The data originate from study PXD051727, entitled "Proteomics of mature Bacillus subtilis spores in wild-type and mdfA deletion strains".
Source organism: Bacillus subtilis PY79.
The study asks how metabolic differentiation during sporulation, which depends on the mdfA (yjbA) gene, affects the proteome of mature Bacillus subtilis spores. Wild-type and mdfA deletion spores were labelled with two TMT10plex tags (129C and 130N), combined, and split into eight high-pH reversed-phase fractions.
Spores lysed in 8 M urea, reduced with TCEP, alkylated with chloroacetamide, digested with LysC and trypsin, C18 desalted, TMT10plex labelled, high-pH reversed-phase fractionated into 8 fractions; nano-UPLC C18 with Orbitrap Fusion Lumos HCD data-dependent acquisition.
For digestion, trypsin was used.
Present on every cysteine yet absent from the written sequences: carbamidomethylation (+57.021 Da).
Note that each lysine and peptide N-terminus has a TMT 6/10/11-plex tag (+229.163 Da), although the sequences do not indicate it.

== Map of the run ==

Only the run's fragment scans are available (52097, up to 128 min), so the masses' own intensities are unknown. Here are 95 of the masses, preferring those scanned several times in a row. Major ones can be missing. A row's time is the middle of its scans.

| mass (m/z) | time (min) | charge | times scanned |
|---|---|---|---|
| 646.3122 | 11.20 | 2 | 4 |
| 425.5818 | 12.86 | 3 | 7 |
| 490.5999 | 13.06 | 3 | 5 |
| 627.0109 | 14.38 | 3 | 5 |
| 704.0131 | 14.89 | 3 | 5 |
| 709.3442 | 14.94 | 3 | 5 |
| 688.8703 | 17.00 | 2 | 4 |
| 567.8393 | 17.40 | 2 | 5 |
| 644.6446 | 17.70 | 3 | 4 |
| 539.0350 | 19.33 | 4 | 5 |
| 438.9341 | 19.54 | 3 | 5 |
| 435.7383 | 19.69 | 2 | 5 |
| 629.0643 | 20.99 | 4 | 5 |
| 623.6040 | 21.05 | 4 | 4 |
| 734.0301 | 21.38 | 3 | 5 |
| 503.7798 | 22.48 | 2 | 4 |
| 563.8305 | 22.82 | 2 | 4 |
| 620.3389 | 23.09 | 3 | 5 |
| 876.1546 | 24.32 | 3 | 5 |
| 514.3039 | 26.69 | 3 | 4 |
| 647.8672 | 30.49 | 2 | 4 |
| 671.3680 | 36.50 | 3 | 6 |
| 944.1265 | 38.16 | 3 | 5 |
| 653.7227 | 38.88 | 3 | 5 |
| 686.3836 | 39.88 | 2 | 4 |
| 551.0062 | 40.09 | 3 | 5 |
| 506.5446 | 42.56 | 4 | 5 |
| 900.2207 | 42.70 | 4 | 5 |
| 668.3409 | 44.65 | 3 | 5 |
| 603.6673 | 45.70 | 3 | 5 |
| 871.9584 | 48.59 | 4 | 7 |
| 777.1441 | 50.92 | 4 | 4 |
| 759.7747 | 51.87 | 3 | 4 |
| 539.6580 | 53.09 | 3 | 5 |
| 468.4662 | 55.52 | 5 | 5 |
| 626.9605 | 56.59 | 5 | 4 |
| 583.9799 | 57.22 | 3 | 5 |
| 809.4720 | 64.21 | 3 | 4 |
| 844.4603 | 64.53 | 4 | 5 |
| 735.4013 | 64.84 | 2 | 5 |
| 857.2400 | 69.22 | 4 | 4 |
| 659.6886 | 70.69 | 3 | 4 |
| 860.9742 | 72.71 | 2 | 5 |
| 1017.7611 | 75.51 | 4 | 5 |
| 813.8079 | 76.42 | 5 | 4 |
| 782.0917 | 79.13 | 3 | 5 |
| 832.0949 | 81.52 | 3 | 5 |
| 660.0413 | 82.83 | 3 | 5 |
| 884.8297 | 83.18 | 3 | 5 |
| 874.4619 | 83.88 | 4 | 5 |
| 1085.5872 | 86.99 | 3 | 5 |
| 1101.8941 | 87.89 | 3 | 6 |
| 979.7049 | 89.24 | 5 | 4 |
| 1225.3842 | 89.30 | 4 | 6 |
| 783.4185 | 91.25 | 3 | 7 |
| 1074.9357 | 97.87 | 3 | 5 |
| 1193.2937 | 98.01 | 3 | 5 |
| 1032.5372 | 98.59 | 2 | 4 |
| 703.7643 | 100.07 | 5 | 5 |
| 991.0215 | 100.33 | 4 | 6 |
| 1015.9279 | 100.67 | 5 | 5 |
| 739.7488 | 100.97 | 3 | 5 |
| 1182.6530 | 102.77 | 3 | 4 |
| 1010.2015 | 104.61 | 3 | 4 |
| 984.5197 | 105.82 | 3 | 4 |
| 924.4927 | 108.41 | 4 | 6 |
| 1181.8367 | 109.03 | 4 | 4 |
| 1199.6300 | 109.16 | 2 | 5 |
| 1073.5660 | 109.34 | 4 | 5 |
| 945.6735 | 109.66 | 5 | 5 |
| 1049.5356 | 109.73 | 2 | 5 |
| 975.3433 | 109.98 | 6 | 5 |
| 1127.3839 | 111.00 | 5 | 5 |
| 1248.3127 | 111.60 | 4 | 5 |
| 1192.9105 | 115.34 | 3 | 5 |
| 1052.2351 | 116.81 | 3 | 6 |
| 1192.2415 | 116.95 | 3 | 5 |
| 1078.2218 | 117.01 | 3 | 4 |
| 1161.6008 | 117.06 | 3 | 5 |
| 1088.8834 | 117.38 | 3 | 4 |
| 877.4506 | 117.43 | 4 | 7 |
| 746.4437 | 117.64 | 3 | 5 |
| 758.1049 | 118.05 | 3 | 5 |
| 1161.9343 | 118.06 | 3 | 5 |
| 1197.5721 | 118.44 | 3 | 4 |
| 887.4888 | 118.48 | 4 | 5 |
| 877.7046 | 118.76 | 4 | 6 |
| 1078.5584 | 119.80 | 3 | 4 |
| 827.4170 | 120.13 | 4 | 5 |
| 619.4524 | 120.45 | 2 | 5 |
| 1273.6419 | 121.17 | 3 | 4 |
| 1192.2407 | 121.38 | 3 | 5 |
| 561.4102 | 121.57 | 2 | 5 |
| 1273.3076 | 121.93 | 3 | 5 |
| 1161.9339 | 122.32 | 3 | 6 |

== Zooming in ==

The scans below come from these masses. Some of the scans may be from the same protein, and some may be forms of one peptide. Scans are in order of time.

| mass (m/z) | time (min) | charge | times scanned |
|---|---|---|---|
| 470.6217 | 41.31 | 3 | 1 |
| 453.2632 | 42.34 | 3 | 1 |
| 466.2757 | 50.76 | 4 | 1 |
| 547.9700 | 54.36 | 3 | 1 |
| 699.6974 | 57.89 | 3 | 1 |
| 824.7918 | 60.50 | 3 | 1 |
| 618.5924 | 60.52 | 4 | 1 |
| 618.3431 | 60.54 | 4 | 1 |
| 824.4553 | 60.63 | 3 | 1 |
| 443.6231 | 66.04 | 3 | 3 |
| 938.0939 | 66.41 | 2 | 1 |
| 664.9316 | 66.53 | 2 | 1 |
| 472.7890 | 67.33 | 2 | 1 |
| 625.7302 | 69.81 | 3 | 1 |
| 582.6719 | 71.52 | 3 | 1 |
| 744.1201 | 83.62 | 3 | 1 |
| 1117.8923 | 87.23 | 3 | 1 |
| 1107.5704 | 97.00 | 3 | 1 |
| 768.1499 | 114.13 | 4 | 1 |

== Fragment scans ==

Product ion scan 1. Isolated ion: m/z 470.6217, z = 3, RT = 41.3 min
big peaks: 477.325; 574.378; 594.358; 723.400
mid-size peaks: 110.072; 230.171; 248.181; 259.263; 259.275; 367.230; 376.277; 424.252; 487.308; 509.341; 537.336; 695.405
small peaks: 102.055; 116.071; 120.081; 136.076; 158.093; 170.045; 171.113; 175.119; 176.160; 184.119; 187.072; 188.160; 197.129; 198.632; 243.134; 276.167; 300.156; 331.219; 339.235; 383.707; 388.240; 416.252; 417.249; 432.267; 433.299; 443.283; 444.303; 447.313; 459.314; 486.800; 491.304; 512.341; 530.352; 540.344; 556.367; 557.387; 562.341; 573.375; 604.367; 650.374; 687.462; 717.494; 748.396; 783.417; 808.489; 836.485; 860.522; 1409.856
First choice: HGLGELPTK
Confidence: 99%
Protein: Uncharacterized glycosyltransferase YwdF (ywdF, P39614)
Assignments: 574.378 = y3, 723.400 = b5, 477.325 = y2, 594.358 = b4, 695.405 = a5, 376.277 = y1, 230.171 = cleaved tag, 424.252 = b2, 509.341 = a3, 537.336 = b3, 367.230 = b1, 110.072 = imm(H), 808.489 = a6, 187.072 = int. GE, 102.055 = imm(E), 171.113 = int. GL, 339.235 = a1, 556.367 = y3-H2O, 459.314 = y2-H2O, 836.485 = b6, 184.119 = b1(2+), 243.134 = int. EL, 300.156 = int. LGE, 687.462 = y4, 1409.856 = precursor

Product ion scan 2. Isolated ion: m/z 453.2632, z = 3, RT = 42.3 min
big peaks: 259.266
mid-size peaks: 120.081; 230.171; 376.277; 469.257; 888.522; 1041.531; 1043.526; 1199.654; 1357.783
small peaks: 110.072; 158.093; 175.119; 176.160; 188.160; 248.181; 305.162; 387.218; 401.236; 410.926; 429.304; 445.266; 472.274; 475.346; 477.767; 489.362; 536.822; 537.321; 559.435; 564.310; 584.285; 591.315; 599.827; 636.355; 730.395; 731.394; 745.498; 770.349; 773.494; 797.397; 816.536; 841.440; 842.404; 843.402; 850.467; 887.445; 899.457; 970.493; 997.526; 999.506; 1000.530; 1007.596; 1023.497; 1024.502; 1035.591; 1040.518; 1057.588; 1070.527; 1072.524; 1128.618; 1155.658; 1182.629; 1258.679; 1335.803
First choice: KGEDFFR selected as M+1
Confidence: 98%
Protein: Shikimate kinase (aroK, P37944)
Assignments: 888.522 = b4, 230.171 = cleaved tag, 120.081 = imm(F), 469.257 = y3, 175.119 = y1, 770.349 = y6, 1035.591 = b5, 1007.596 = a5, 773.494 = b3, 158.093 = y1-NH3, 584.285 = y4, 745.498 = a3, 305.162 = y2-NH3, 559.435 = a1

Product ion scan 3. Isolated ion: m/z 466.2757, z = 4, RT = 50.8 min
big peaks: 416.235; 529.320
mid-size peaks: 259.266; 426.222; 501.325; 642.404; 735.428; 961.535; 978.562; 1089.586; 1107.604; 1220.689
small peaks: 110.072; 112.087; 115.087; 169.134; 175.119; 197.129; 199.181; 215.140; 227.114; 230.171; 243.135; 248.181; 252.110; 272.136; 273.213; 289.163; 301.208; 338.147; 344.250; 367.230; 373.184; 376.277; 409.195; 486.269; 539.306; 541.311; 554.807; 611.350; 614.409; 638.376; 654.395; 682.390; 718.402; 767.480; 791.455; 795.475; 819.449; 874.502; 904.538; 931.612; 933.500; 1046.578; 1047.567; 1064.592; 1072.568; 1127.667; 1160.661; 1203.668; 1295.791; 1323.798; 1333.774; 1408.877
First choice: ADLLIESRPVLHNR
Confidence: 99%
Protein: Shikimate kinase (aroK, P37944)
Assignments: 416.235 = b2, 529.320 = b3, 1220.689 = y10, 1107.604 = y9, 735.428 = y6, 978.562 = y8, 642.404 = b4, 1089.586 = y9-H2O, 501.325 = a3, 426.222 = y3, 961.535 = y8-NH3, 175.119 = y1, 110.072 = imm(H), 539.306 = y4, 1333.774 = y11, 1203.668 = y10-NH3, 1295.791 = a10, 230.171 = cleaved tag, 614.409 = a4, 301.208 = b1, 718.402 = y6-NH3, 874.502 = y7-NH3, 289.163 = y2, 272.136 = y2-NH3, 409.195 = y3-NH3, 373.184 = int. ESR, 638.376 = y5, 215.140 = int. IE-CO, 486.269 = int. IESR, 1323.798 = b10, 169.134 = int. PV-CO, 112.087 = imm(R-NH3), 252.110 = int. HN, 1127.667 = b8, 243.135 = int. IE, 273.213 = a1, 197.129 = int. PV

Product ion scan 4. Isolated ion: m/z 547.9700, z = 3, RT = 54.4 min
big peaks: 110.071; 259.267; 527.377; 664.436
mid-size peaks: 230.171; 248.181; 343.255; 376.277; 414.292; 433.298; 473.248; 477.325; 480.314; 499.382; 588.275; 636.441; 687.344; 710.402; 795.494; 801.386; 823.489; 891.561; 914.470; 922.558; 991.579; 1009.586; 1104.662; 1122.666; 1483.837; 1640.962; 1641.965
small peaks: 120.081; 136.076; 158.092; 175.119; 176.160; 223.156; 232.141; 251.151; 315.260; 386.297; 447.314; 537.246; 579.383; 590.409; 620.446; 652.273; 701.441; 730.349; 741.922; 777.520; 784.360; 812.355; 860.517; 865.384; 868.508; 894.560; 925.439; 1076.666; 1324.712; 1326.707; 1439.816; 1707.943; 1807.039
First choice: LAIHINVDTGM[Oxidation]GR
Confidence: 99%
Protein: Alanine racemase 2 (alr2, P94494)
Assignments: 527.377 = b3, 110.071 = imm(H), 664.436 = b4, 414.292 = b2, 801.386 = y8-CH4SO, 230.171 = cleaved tag, 473.248 = y5-CH4SO, 588.275 = y6-CH4SO, 891.561 = b6, 343.255 = b1, 914.470 = y9-CH4SO, 636.441 = a4, 499.382 = a3, 687.344 = y7-CH4SO, 315.260 = a1, 865.384 = y8, 175.119 = y1, 777.520 = b5, 652.273 = y6, 537.246 = y5, 386.297 = a2, 232.141 = y2, 158.092 = y1-NH3
Likely co-fragmented peptide: HLTEIVSLM[Oxidation]SDQLTK, charge 4, m/z 548.06; its peaks: 376.277 = y1, 477.325 = y2, 480.314 = b2, 590.409 = y3, 710.402 = b4, 823.489 = b5, 922.558 = b6, 1009.586 = b7

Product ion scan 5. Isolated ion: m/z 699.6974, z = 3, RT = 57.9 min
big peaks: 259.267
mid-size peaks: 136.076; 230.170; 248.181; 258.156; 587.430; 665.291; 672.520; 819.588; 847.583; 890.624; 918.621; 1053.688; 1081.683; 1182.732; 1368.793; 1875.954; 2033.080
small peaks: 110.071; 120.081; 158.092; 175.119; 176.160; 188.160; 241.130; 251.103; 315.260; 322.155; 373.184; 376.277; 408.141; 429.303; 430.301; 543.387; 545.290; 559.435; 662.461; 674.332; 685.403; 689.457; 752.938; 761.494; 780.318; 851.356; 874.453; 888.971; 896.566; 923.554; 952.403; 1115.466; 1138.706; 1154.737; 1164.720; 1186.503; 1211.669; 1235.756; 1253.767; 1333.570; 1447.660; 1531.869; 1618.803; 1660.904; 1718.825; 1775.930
First choice: KLFAYTADYEDM[Oxidation]R
Confidence: 99%
Protein: Uncharacterized glycosyltransferase YwdF (ywdF, P39614)
Assignments: 1368.793 = b8, 258.156 = y2-CH4SO, 847.583 = b3, 918.621 = b4, 230.170 = cleaved tag, 819.588 = a3, 1081.683 = b5, 587.430 = b1, 665.291 = y5-CH4SO, 1053.688 = a5, 136.076 = imm(Y), 672.520 = a2, 890.624 = a4, 1182.732 = b6, 559.435 = a1, 175.119 = y1, 1775.930 = b11, 322.155 = y2, 952.403 = y8-CH4SO, 1164.720 = b6-H2O, 851.356 = y7-CH4SO, 1186.503 = y10-CH4SO, 1531.869 = b9, 1115.466 = y9-CH4SO, 1154.737 = a6, 1253.767 = b7, 158.092 = y1-NH3, 780.318 = y6-CH4SO, 120.081 = imm(F), 373.184 = y3-CH4SO, 1333.570 = y11-CH4SO, 1235.756 = b7-H2O, 408.141 = int. DYE, 1660.904 = b10

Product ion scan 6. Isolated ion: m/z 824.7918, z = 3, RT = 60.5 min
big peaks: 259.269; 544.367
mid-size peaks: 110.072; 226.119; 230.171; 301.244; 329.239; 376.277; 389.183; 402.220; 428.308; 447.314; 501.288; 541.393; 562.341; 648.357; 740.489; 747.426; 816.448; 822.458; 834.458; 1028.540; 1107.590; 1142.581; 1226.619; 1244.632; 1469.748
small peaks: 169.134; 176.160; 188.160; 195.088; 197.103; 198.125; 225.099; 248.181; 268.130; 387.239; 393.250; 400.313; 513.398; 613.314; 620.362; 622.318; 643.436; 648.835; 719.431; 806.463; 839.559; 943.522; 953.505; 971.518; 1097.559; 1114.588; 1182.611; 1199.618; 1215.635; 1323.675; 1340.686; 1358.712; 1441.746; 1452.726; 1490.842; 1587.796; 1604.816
First choice: GDVFVSHGNTPQYVPVPAK selected as M+2
Confidence: 98%
Protein: Uncharacterized protein YrhO (yrhO, O05405)
Assignments: 544.367 = y3, 447.314 = y2, 230.171 = cleaved tag, 376.277 = y1, 740.489 = y5, 834.458 = b6, 648.357 = b4, 747.426 = b5, 1142.581 = b9, 110.072 = imm(H), 402.220 = b2, 226.119 = int. PQ, 501.288 = b3, 1028.540 = b8, 816.448 = b6-H2O, 389.183 = int. PQY, 971.518 = b7, 719.431 = a5, 1114.588 = a9, 943.522 = a7, 620.362 = a4, 953.505 = b7-H2O, 643.436 = y4, 613.314 = b10-H2O(2+), 225.099 = int. SH, 839.559 = y6, 393.250 = int. VPVP, 1340.686 = b11, 806.463 = a6, 198.125 = int. PQ-CO, 195.088 = int. HG, 622.318 = b10(2+), 197.103 = int. SH-CO

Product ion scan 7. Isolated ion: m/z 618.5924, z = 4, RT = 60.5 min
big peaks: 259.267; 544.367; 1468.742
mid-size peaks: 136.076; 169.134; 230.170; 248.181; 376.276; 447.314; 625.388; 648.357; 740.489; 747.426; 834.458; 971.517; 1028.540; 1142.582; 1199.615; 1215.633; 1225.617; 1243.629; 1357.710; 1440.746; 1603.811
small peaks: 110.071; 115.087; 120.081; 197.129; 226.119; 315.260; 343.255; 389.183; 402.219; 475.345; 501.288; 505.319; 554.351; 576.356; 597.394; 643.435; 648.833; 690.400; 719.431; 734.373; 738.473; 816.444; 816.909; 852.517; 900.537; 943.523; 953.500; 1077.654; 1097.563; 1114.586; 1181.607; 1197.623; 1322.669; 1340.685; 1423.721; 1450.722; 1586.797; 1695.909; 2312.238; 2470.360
First choice: GDVFVSHGNTPQYVPVPAK selected as M+1
Confidence: 98%
Protein: Uncharacterized protein YrhO (yrhO, O05405)
Assignments: 544.367 = y3, 1468.742 = b12, 1243.629 = b10, 1225.617 = b10-H2O, 1142.582 = b9, 376.276 = y1, 740.489 = y5, 136.076 = imm(Y), 230.170 = cleaved tag, 834.458 = b6, 447.314 = y2, 1028.540 = b8, 747.426 = b5, 648.357 = b4, 1440.746 = a12, 1215.633 = a10, 169.134 = int. VP-CO, 971.517 = b7, 110.071 = imm(H), 1114.586 = a9, 226.119 = int. PQ, 1340.685 = b11, 501.288 = b3, 1450.722 = b12-H2O, 2470.360 = precursor, 402.219 = b2, 197.129 = int. VP, 816.444 = b6-H2O, 953.500 = b7-H2O, 943.523 = a7, 643.435 = y4, 120.081 = imm(F), 389.183 = int. PQY, 1322.669 = b11-H2O, 719.431 = a5

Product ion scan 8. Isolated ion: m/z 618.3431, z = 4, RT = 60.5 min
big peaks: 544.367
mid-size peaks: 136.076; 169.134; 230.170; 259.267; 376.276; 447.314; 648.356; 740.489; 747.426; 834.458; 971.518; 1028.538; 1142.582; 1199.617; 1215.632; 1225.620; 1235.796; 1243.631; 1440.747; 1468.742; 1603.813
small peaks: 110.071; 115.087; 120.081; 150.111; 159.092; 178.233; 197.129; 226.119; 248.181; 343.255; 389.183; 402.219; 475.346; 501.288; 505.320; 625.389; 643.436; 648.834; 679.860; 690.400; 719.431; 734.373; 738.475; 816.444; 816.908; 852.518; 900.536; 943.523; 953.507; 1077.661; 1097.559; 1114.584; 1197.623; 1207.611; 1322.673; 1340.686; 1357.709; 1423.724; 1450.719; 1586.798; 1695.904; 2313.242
First choice: GDVFVSHGNTPQYVPVPAK
Confidence: 99%
Protein: Uncharacterized protein YrhO (yrhO, O05405)
Assignments: 544.367 = y3, 1243.631 = b10, 1225.620 = b10-H2O, 1468.742 = b12, 1142.582 = b9, 376.276 = y1, 740.489 = y5, 136.076 = imm(Y), 834.458 = b6, 1440.747 = a12, 230.170 = cleaved tag, 1028.538 = b8, 447.314 = y2, 747.426 = b5, 648.356 = b4, 1215.632 = a10, 169.134 = int. VP-CO, 971.518 = b7, 110.071 = imm(H), 226.119 = int. PQ, 1340.686 = b11, 1114.584 = a9, 1450.719 = b12-H2O, 197.129 = int. VP, 501.288 = b3, 816.444 = b6-H2O, 943.523 = a7, 402.219 = b2, 643.436 = y4, 953.507 = b7-H2O, 120.081 = imm(F), 1322.673 = b11-H2O, 389.183 = int. PQY, 719.431 = a5

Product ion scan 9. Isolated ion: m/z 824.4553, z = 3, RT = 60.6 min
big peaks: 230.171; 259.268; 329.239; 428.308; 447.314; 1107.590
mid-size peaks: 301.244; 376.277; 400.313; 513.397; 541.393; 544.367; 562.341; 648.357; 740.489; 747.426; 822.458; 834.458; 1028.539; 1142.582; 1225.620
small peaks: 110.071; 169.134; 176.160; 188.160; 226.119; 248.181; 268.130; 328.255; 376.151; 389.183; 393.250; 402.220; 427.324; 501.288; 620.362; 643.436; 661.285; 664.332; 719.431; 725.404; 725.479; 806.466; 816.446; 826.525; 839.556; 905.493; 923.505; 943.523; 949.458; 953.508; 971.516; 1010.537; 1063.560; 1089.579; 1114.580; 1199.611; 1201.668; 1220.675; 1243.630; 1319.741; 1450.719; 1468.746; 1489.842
First choice: GDVFVSHGNTPQYVPVPAK selected as M+1
Confidence: 99%
Protein: Uncharacterized protein YrhO (yrhO, O05405)
Assignments: 447.314 = y2, 230.171 = cleaved tag, 544.367 = y3, 376.277 = y1, 648.357 = b4, 740.489 = y5, 834.458 = b6, 747.426 = b5, 1142.582 = b9, 1225.620 = b10-H2O, 1028.539 = b8, 110.071 = imm(H), 816.446 = b6-H2O, 501.288 = b3, 402.220 = b2, 1010.537 = b8-H2O, 1243.630 = b10, 971.516 = b7, 1468.746 = b12, 389.183 = int. PQY, 953.508 = b7-H2O, 1114.580 = a9, 719.431 = a5, 943.523 = a7, 620.362 = a4, 643.436 = y4, 839.556 = y6, 806.466 = a6, 1450.719 = b12-H2O, 393.250 = int. VPVP

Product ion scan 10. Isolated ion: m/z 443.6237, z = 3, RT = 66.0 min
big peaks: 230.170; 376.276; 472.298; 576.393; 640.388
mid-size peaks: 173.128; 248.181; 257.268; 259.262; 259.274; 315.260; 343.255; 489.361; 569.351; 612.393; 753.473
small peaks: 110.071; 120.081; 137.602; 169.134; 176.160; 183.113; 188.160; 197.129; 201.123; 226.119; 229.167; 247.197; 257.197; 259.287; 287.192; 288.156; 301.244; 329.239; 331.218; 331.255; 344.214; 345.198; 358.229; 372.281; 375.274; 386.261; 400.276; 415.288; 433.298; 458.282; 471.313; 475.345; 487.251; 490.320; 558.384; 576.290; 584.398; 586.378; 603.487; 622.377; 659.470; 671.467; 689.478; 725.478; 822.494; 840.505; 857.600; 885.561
First choice: LEPALSLK
Confidence: 99%
Protein: Alanine racemase 2 (alr2, P94494)
Assignments: 472.298 = b2, 376.276 = y1, 640.388 = b4, 576.393 = y3, 230.170 = cleaved tag, 612.393 = a4, 343.255 = b1, 489.361 = y2, 569.351 = b3, 173.128 = int. LS-CO, 315.260 = a1, 753.473 = b5, 689.478 = y4, 822.494 = b6-H2O, 725.478 = a5, 201.123 = int. LS, 558.384 = y3-H2O, 840.505 = b6, 671.467 = y4-H2O, 183.113 = int. LS-H2O, 622.377 = b4-H2O

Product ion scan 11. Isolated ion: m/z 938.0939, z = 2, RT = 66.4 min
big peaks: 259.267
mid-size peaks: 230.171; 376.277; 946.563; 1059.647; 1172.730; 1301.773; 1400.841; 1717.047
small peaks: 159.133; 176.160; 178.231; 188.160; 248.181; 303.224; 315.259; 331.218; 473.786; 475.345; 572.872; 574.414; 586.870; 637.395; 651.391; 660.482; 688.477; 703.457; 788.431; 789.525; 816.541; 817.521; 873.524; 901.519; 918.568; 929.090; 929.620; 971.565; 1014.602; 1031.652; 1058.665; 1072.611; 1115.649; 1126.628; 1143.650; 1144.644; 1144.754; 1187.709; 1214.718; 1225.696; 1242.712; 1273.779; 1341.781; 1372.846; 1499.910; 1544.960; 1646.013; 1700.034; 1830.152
First choice: TKEELLEVVK
Confidence: 99%
Protein: Alanine racemase 2 (alr2, P94494)
Assignments: 230.171 = cleaved tag, 1301.773 = b7, 1059.647 = b5, 946.563 = b4, 376.277 = y1, 1400.841 = b8, 1172.730 = b6, 475.345 = y2, 651.391 = b7(2+), 1031.652 = a5, 817.521 = b3, 918.568 = a4, 574.414 = y3, 1499.910 = b9, 688.477 = b2, 1273.779 = a7, 703.457 = y4, 586.870 = b6(2+), 816.541 = y5, 929.620 = y6, 789.525 = a3, 1544.960 = y9, 660.482 = a2, 331.218 = b1, 929.090 = precursor-H2O(2+), 1058.665 = y7, 1187.709 = y8, 1372.846 = a8, 303.224 = a1

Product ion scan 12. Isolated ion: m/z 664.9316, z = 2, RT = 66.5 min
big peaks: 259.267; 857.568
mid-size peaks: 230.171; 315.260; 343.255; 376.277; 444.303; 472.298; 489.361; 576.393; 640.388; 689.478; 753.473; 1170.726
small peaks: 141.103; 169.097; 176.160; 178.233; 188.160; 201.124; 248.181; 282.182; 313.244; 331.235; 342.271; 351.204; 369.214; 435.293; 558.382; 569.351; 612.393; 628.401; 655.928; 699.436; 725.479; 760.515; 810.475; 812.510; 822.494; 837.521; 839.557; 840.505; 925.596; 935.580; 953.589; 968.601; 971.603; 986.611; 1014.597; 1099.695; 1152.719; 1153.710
Same neutral mass as scan 10, in a different charge state and at about the same time. The peaks in common include scan 10's b3, b4, b5, b6, y1, y2, y3 and y4.
First choice: LEPALSLK
Confidence: 99%
Protein: Alanine racemase 2 (alr2, P94494)
Assignments: 857.568 = y6, 230.171 = cleaved tag, 472.298 = b2, 343.255 = b1, 576.393 = y3, 315.260 = a1, 376.277 = y1, 444.303 = a2, 640.388 = b4, 489.361 = y2, 753.473 = b5, 689.478 = y4, 986.611 = y7, 840.505 = b6, 612.393 = a4, 968.601 = y7-H2O, 760.515 = y5, 725.479 = a5, 822.494 = b6-H2O, 569.351 = b3, 169.097 = int. PA, 282.182 = int. PAL, 953.589 = b7, 369.214 = int. PALS, 839.557 = y6-H2O, 935.580 = b7-H2O, 655.928 = precursor-H2O(2+), 812.510 = a6, 925.596 = a7, 141.103 = int. PA-CO, 201.124 = int. LS, 558.382 = y3-H2O

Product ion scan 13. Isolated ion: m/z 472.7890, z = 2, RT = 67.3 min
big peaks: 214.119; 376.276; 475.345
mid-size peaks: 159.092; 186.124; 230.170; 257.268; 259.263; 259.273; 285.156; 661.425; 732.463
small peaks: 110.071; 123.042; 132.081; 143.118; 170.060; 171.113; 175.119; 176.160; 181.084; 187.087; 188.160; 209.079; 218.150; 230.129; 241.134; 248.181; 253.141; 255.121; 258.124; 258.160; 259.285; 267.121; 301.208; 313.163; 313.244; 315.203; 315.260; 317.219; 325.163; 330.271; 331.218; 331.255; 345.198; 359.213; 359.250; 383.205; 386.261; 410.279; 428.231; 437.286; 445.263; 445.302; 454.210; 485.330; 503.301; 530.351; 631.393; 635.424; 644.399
First choice: unassigned

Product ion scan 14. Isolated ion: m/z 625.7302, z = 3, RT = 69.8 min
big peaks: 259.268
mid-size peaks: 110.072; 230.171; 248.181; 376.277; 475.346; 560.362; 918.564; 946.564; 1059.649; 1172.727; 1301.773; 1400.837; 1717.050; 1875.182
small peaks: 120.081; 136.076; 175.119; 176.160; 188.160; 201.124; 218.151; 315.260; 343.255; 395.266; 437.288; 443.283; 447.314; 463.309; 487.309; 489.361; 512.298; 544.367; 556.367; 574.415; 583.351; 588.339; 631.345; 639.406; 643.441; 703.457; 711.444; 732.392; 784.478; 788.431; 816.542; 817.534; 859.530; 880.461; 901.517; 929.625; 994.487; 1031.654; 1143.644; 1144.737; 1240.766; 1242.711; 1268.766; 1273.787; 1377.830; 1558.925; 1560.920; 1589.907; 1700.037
Same neutral mass as scan 11, in a different charge state, but 3 min later. Shared peaks include that scan's b7, b8, y1, y2, y3, y4, y5 and y6.
First choice: TKEELLEVVK
Confidence: 99%
Protein: Alanine racemase 2 (alr2, P94494)
Assignments: 1875.182 = precursor, 1301.773 = b7, 230.171 = cleaved tag, 946.564 = b4, 376.277 = y1, 1059.649 = b5, 1172.727 = b6, 475.346 = y2, 918.564 = a4, 1400.837 = b8, 1031.654 = a5, 703.457 = y4, 574.415 = y3, 1273.787 = a7, 816.542 = y5, 1144.737 = a6, 929.625 = y6

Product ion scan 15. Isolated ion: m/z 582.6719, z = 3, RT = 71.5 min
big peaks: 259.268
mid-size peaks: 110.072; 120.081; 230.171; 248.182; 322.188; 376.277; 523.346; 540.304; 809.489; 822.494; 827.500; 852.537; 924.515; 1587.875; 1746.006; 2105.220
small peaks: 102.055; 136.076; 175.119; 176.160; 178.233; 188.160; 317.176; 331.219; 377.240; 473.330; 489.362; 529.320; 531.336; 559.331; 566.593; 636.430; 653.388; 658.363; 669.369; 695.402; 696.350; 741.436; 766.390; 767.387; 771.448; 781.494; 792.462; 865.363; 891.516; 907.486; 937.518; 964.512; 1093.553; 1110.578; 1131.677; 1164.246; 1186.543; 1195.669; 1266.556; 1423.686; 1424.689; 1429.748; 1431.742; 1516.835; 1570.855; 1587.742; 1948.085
First choice: FYIRDGEIFK
Confidence: 99%
Protein: Alanine racemase 2 (alr2, P94494)
Assignments: 924.515 = b5, 822.494 = y5, 230.171 = cleaved tag, 376.277 = y1, 1746.006 = precursor, 540.304 = b2, 523.346 = y2, 809.489 = b4, 120.081 = imm(F), 653.388 = b3, 136.076 = imm(Y), 636.430 = y3, 937.518 = y6, 377.240 = b1, 1110.578 = b7, 792.462 = b4-NH3, 1093.553 = b7-NH3, 102.055 = imm(E), 964.512 = b6-NH3, 907.486 = b5-NH3, 781.494 = a4

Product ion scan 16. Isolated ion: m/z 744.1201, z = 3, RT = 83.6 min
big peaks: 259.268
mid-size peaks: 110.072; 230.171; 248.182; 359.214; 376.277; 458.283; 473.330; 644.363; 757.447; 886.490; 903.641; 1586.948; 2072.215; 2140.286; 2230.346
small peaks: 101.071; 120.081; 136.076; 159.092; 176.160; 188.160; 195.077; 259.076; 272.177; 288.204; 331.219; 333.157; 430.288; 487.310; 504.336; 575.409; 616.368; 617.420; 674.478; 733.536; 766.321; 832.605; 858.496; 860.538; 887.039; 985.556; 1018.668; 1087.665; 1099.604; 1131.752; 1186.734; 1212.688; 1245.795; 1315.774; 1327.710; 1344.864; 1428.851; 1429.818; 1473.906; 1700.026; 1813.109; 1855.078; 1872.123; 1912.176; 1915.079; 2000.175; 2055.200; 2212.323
First choice: EVWIEVNLDAVKK
Confidence: 99%
Protein: Alanine racemase 2 (alr2, P94494)
Assignments: 2230.346 = precursor, 230.171 = cleaved tag, 903.641 = y4, 644.363 = b3, 376.277 = y1, 886.490 = b5, 359.214 = b1, 458.283 = b2, 757.447 = b4, 1473.906 = y9, 1245.795 = y7, 985.556 = b6, 1018.668 = y5, 733.536 = y2, 331.219 = a1, 1344.864 = y8, 1099.604 = b7, 1327.710 = b9, 832.605 = y3, 430.288 = a2, 1131.752 = y6, 616.368 = a3, 1855.078 = b12, 887.039 = y11(2+), 858.496 = a5, 159.092 = imm(W), 1212.688 = b8

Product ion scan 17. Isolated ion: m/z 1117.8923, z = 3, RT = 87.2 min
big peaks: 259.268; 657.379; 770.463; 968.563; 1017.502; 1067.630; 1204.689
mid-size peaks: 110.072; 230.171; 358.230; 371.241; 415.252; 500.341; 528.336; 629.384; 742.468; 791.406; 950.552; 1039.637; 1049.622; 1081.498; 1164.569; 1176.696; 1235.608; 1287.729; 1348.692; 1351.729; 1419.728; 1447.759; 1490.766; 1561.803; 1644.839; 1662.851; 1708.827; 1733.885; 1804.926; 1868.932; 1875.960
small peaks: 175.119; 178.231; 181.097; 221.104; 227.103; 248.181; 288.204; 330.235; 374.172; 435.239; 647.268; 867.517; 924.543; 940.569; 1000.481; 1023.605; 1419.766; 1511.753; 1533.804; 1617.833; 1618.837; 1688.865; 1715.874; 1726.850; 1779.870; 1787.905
First choice: QGIELPTVHM[Oxidation]CNTAAAIAFPEFSADM[Oxidation]IR
Confidence: 90%
Protein: Alanine racemase 2 (alr2, P94494)
Assignments: 770.463 = b5, 657.379 = b4, 1067.630 = b8, 1017.502 = y9-CH4SO, 968.563 = b7, 1204.689 = b9, 1235.608 = y11-CH4SO, 110.072 = imm(H), 371.241 = y3-CH4SO, 1561.803 = y15-CH4SO, 1049.622 = b8-H2O, 1164.569 = y10-CH4SO, 230.171 = cleaved tag, 528.336 = b3, 950.552 = b7-H2O, 1804.926 = b15-CH4SO, 1039.637 = a8, 1348.692 = y12-CH4SO, 1419.728 = y13-CH4SO, 1875.960 = b16-CH4SO, 1662.851 = y16-CH4SO, 791.406 = y7-CH4SO, 415.252 = b2, 1176.696 = a9, 742.468 = a5, 358.230 = b1, 1868.932 = b15, 1490.766 = y14-CH4SO, 1708.827 = b13-H2O, 1287.729 = b10-CH4SO, 1351.729 = b10, 500.341 = a3, 629.384 = a4, 1081.498 = y9, 1733.885 = b14-CH4SO, 1447.759 = b11-CH4SO, 175.119 = y1, 940.569 = a7, 1726.850 = b13, 330.235 = a1, 435.239 = y3, 867.517 = b6, 1779.870 = b14-H2O, 227.103 = int. PE, 374.172 = int. FPE, 647.268 = int. PEFSAD, 1511.753 = b11, 288.204 = y2

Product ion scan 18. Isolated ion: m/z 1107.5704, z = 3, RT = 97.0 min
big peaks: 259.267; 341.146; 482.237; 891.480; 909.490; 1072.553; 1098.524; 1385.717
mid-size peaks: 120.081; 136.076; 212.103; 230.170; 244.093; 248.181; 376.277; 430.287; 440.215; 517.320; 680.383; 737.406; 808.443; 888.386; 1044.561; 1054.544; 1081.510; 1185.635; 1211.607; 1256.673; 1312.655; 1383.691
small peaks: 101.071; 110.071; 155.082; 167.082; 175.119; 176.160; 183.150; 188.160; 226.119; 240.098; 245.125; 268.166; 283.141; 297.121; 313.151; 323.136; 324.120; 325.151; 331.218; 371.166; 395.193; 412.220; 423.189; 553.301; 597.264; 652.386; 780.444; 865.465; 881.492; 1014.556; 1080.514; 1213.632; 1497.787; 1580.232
First choice: TVSYGATYIAEPNEVIATLPIGYADGYSR
Confidence: 99%
Protein: Alanine racemase 2 (alr2, P94494)
Assignments: 1098.524 = y10, 909.490 = b7, 482.237 = y4, 341.146 = int. EPN, 891.480 = b7-H2O, 1072.553 = b8, 1385.717 = b11, 1054.544 = b8-H2O, 808.443 = b6, 230.170 = cleaved tag, 212.103 = int. PN, 136.076 = imm(Y), 1185.635 = b9, 440.215 = int. PNEV, 737.406 = b5, 1256.673 = b10, 1383.691 = y13, 680.383 = b4, 888.386 = y8, 1044.561 = a8, 430.287 = b2, 1312.655 = y12, 1211.607 = y11, 517.320 = b3, 244.093 = int. NE, 175.119 = y1, 268.166 = int. PIG, 323.136 = int. EPN-H2O, 331.218 = b1, 245.125 = y2-NH3, 780.444 = a6, 652.386 = a4, 881.492 = a7, 1080.514 = y10-H2O, 553.301 = int. PNEVI, 597.264 = y5

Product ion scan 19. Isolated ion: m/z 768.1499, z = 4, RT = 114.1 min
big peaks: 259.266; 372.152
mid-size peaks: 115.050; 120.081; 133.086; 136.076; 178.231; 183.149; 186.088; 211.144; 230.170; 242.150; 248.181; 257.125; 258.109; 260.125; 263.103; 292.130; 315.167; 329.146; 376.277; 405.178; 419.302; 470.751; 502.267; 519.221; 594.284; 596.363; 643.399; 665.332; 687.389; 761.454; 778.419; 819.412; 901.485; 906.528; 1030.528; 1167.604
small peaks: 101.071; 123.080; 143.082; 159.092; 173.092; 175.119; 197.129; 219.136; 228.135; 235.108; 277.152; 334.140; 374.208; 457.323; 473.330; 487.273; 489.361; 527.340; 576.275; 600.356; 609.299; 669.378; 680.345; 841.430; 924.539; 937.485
First choice: GAEISVDEVAEMLNTINYEVVSTLSR selected as M+1
Confidence: 85%
Protein: Alanine racemase 2 (alr2, P94494)
Assignments: 136.076 = imm(Y), 230.170 = cleaved tag, 1030.528 = b8, 901.485 = b7, 687.389 = b5, 1167.604 = y10, 761.454 = y7, 600.356 = b4, 487.273 = b3, 669.378 = b5-H2O, 175.119 = y1

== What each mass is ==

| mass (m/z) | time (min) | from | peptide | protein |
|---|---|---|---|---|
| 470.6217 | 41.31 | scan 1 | HGLGELPTK | ywdF |
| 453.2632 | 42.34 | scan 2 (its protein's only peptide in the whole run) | KGEDFFR selected as M+1 | aroK (rests on one peptide) |
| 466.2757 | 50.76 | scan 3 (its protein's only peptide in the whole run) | ADLLIESRPVLHNR | aroK (rests on one peptide) |
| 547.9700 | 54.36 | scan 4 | LAIHINVDTGM[Oxidation]GR | alr2 |
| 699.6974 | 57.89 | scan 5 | KLFAYTADYEDM[Oxidation]R | ywdF |
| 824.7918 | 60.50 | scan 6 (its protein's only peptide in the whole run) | GDVFVSHGNTPQYVPVPAK selected as M+2 | yrhO (rests on one peptide) |
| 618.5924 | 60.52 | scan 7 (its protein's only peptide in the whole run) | GDVFVSHGNTPQYVPVPAK selected as M+1 | yrhO (rests on one peptide) |
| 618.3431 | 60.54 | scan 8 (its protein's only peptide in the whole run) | GDVFVSHGNTPQYVPVPAK | yrhO (rests on one peptide) |
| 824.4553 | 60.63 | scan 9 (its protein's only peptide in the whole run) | GDVFVSHGNTPQYVPVPAK selected as M+1 | yrhO (rests on one peptide) |
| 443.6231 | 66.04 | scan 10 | LEPALSLK | alr2 |
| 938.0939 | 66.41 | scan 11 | TKEELLEVVK | alr2 |
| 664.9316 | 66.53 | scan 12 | LEPALSLK | alr2 |
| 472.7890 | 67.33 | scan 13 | unassigned | - |
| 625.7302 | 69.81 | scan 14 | TKEELLEVVK | alr2 |
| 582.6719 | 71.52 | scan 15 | FYIRDGEIFK | alr2 |
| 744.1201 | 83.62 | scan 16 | EVWIEVNLDAVKK | alr2 |
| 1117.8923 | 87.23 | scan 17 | QGIELPTVHM[Oxidation]CNTAAAIAFPEFSADM[Oxidation]IR | alr2 |
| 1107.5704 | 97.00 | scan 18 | TVSYGATYIAEPNEVIATLPIGYADGYSR | alr2 |
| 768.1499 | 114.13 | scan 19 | GAEISVDEVAEMLNTINYEVVSTLSR selected as M+1 | alr2 |

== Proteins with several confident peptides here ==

- Scans 1 and 5: 2 peptides of Uncharacterized glycosyltransferase YwdF (ywdF, P39614). These scans cover residues 131-143 and 226-234 of its 268 residues.
- Scans 2 and 3: 2 peptides of Shikimate kinase (aroK, P37944). These scans cover residues 61-67 and 122-135 of its 186 residues.
- Scans 4, 10, 11, 12, 14, 15, 16, 17, 18 and 19: 8 peptides of Alanine racemase 2 (alr2, P94494). These scans cover residues 7-19, 127-139, 144-153, 198-225, 247-254, 269-297, 347-372 and 377-386 of its 394 residues.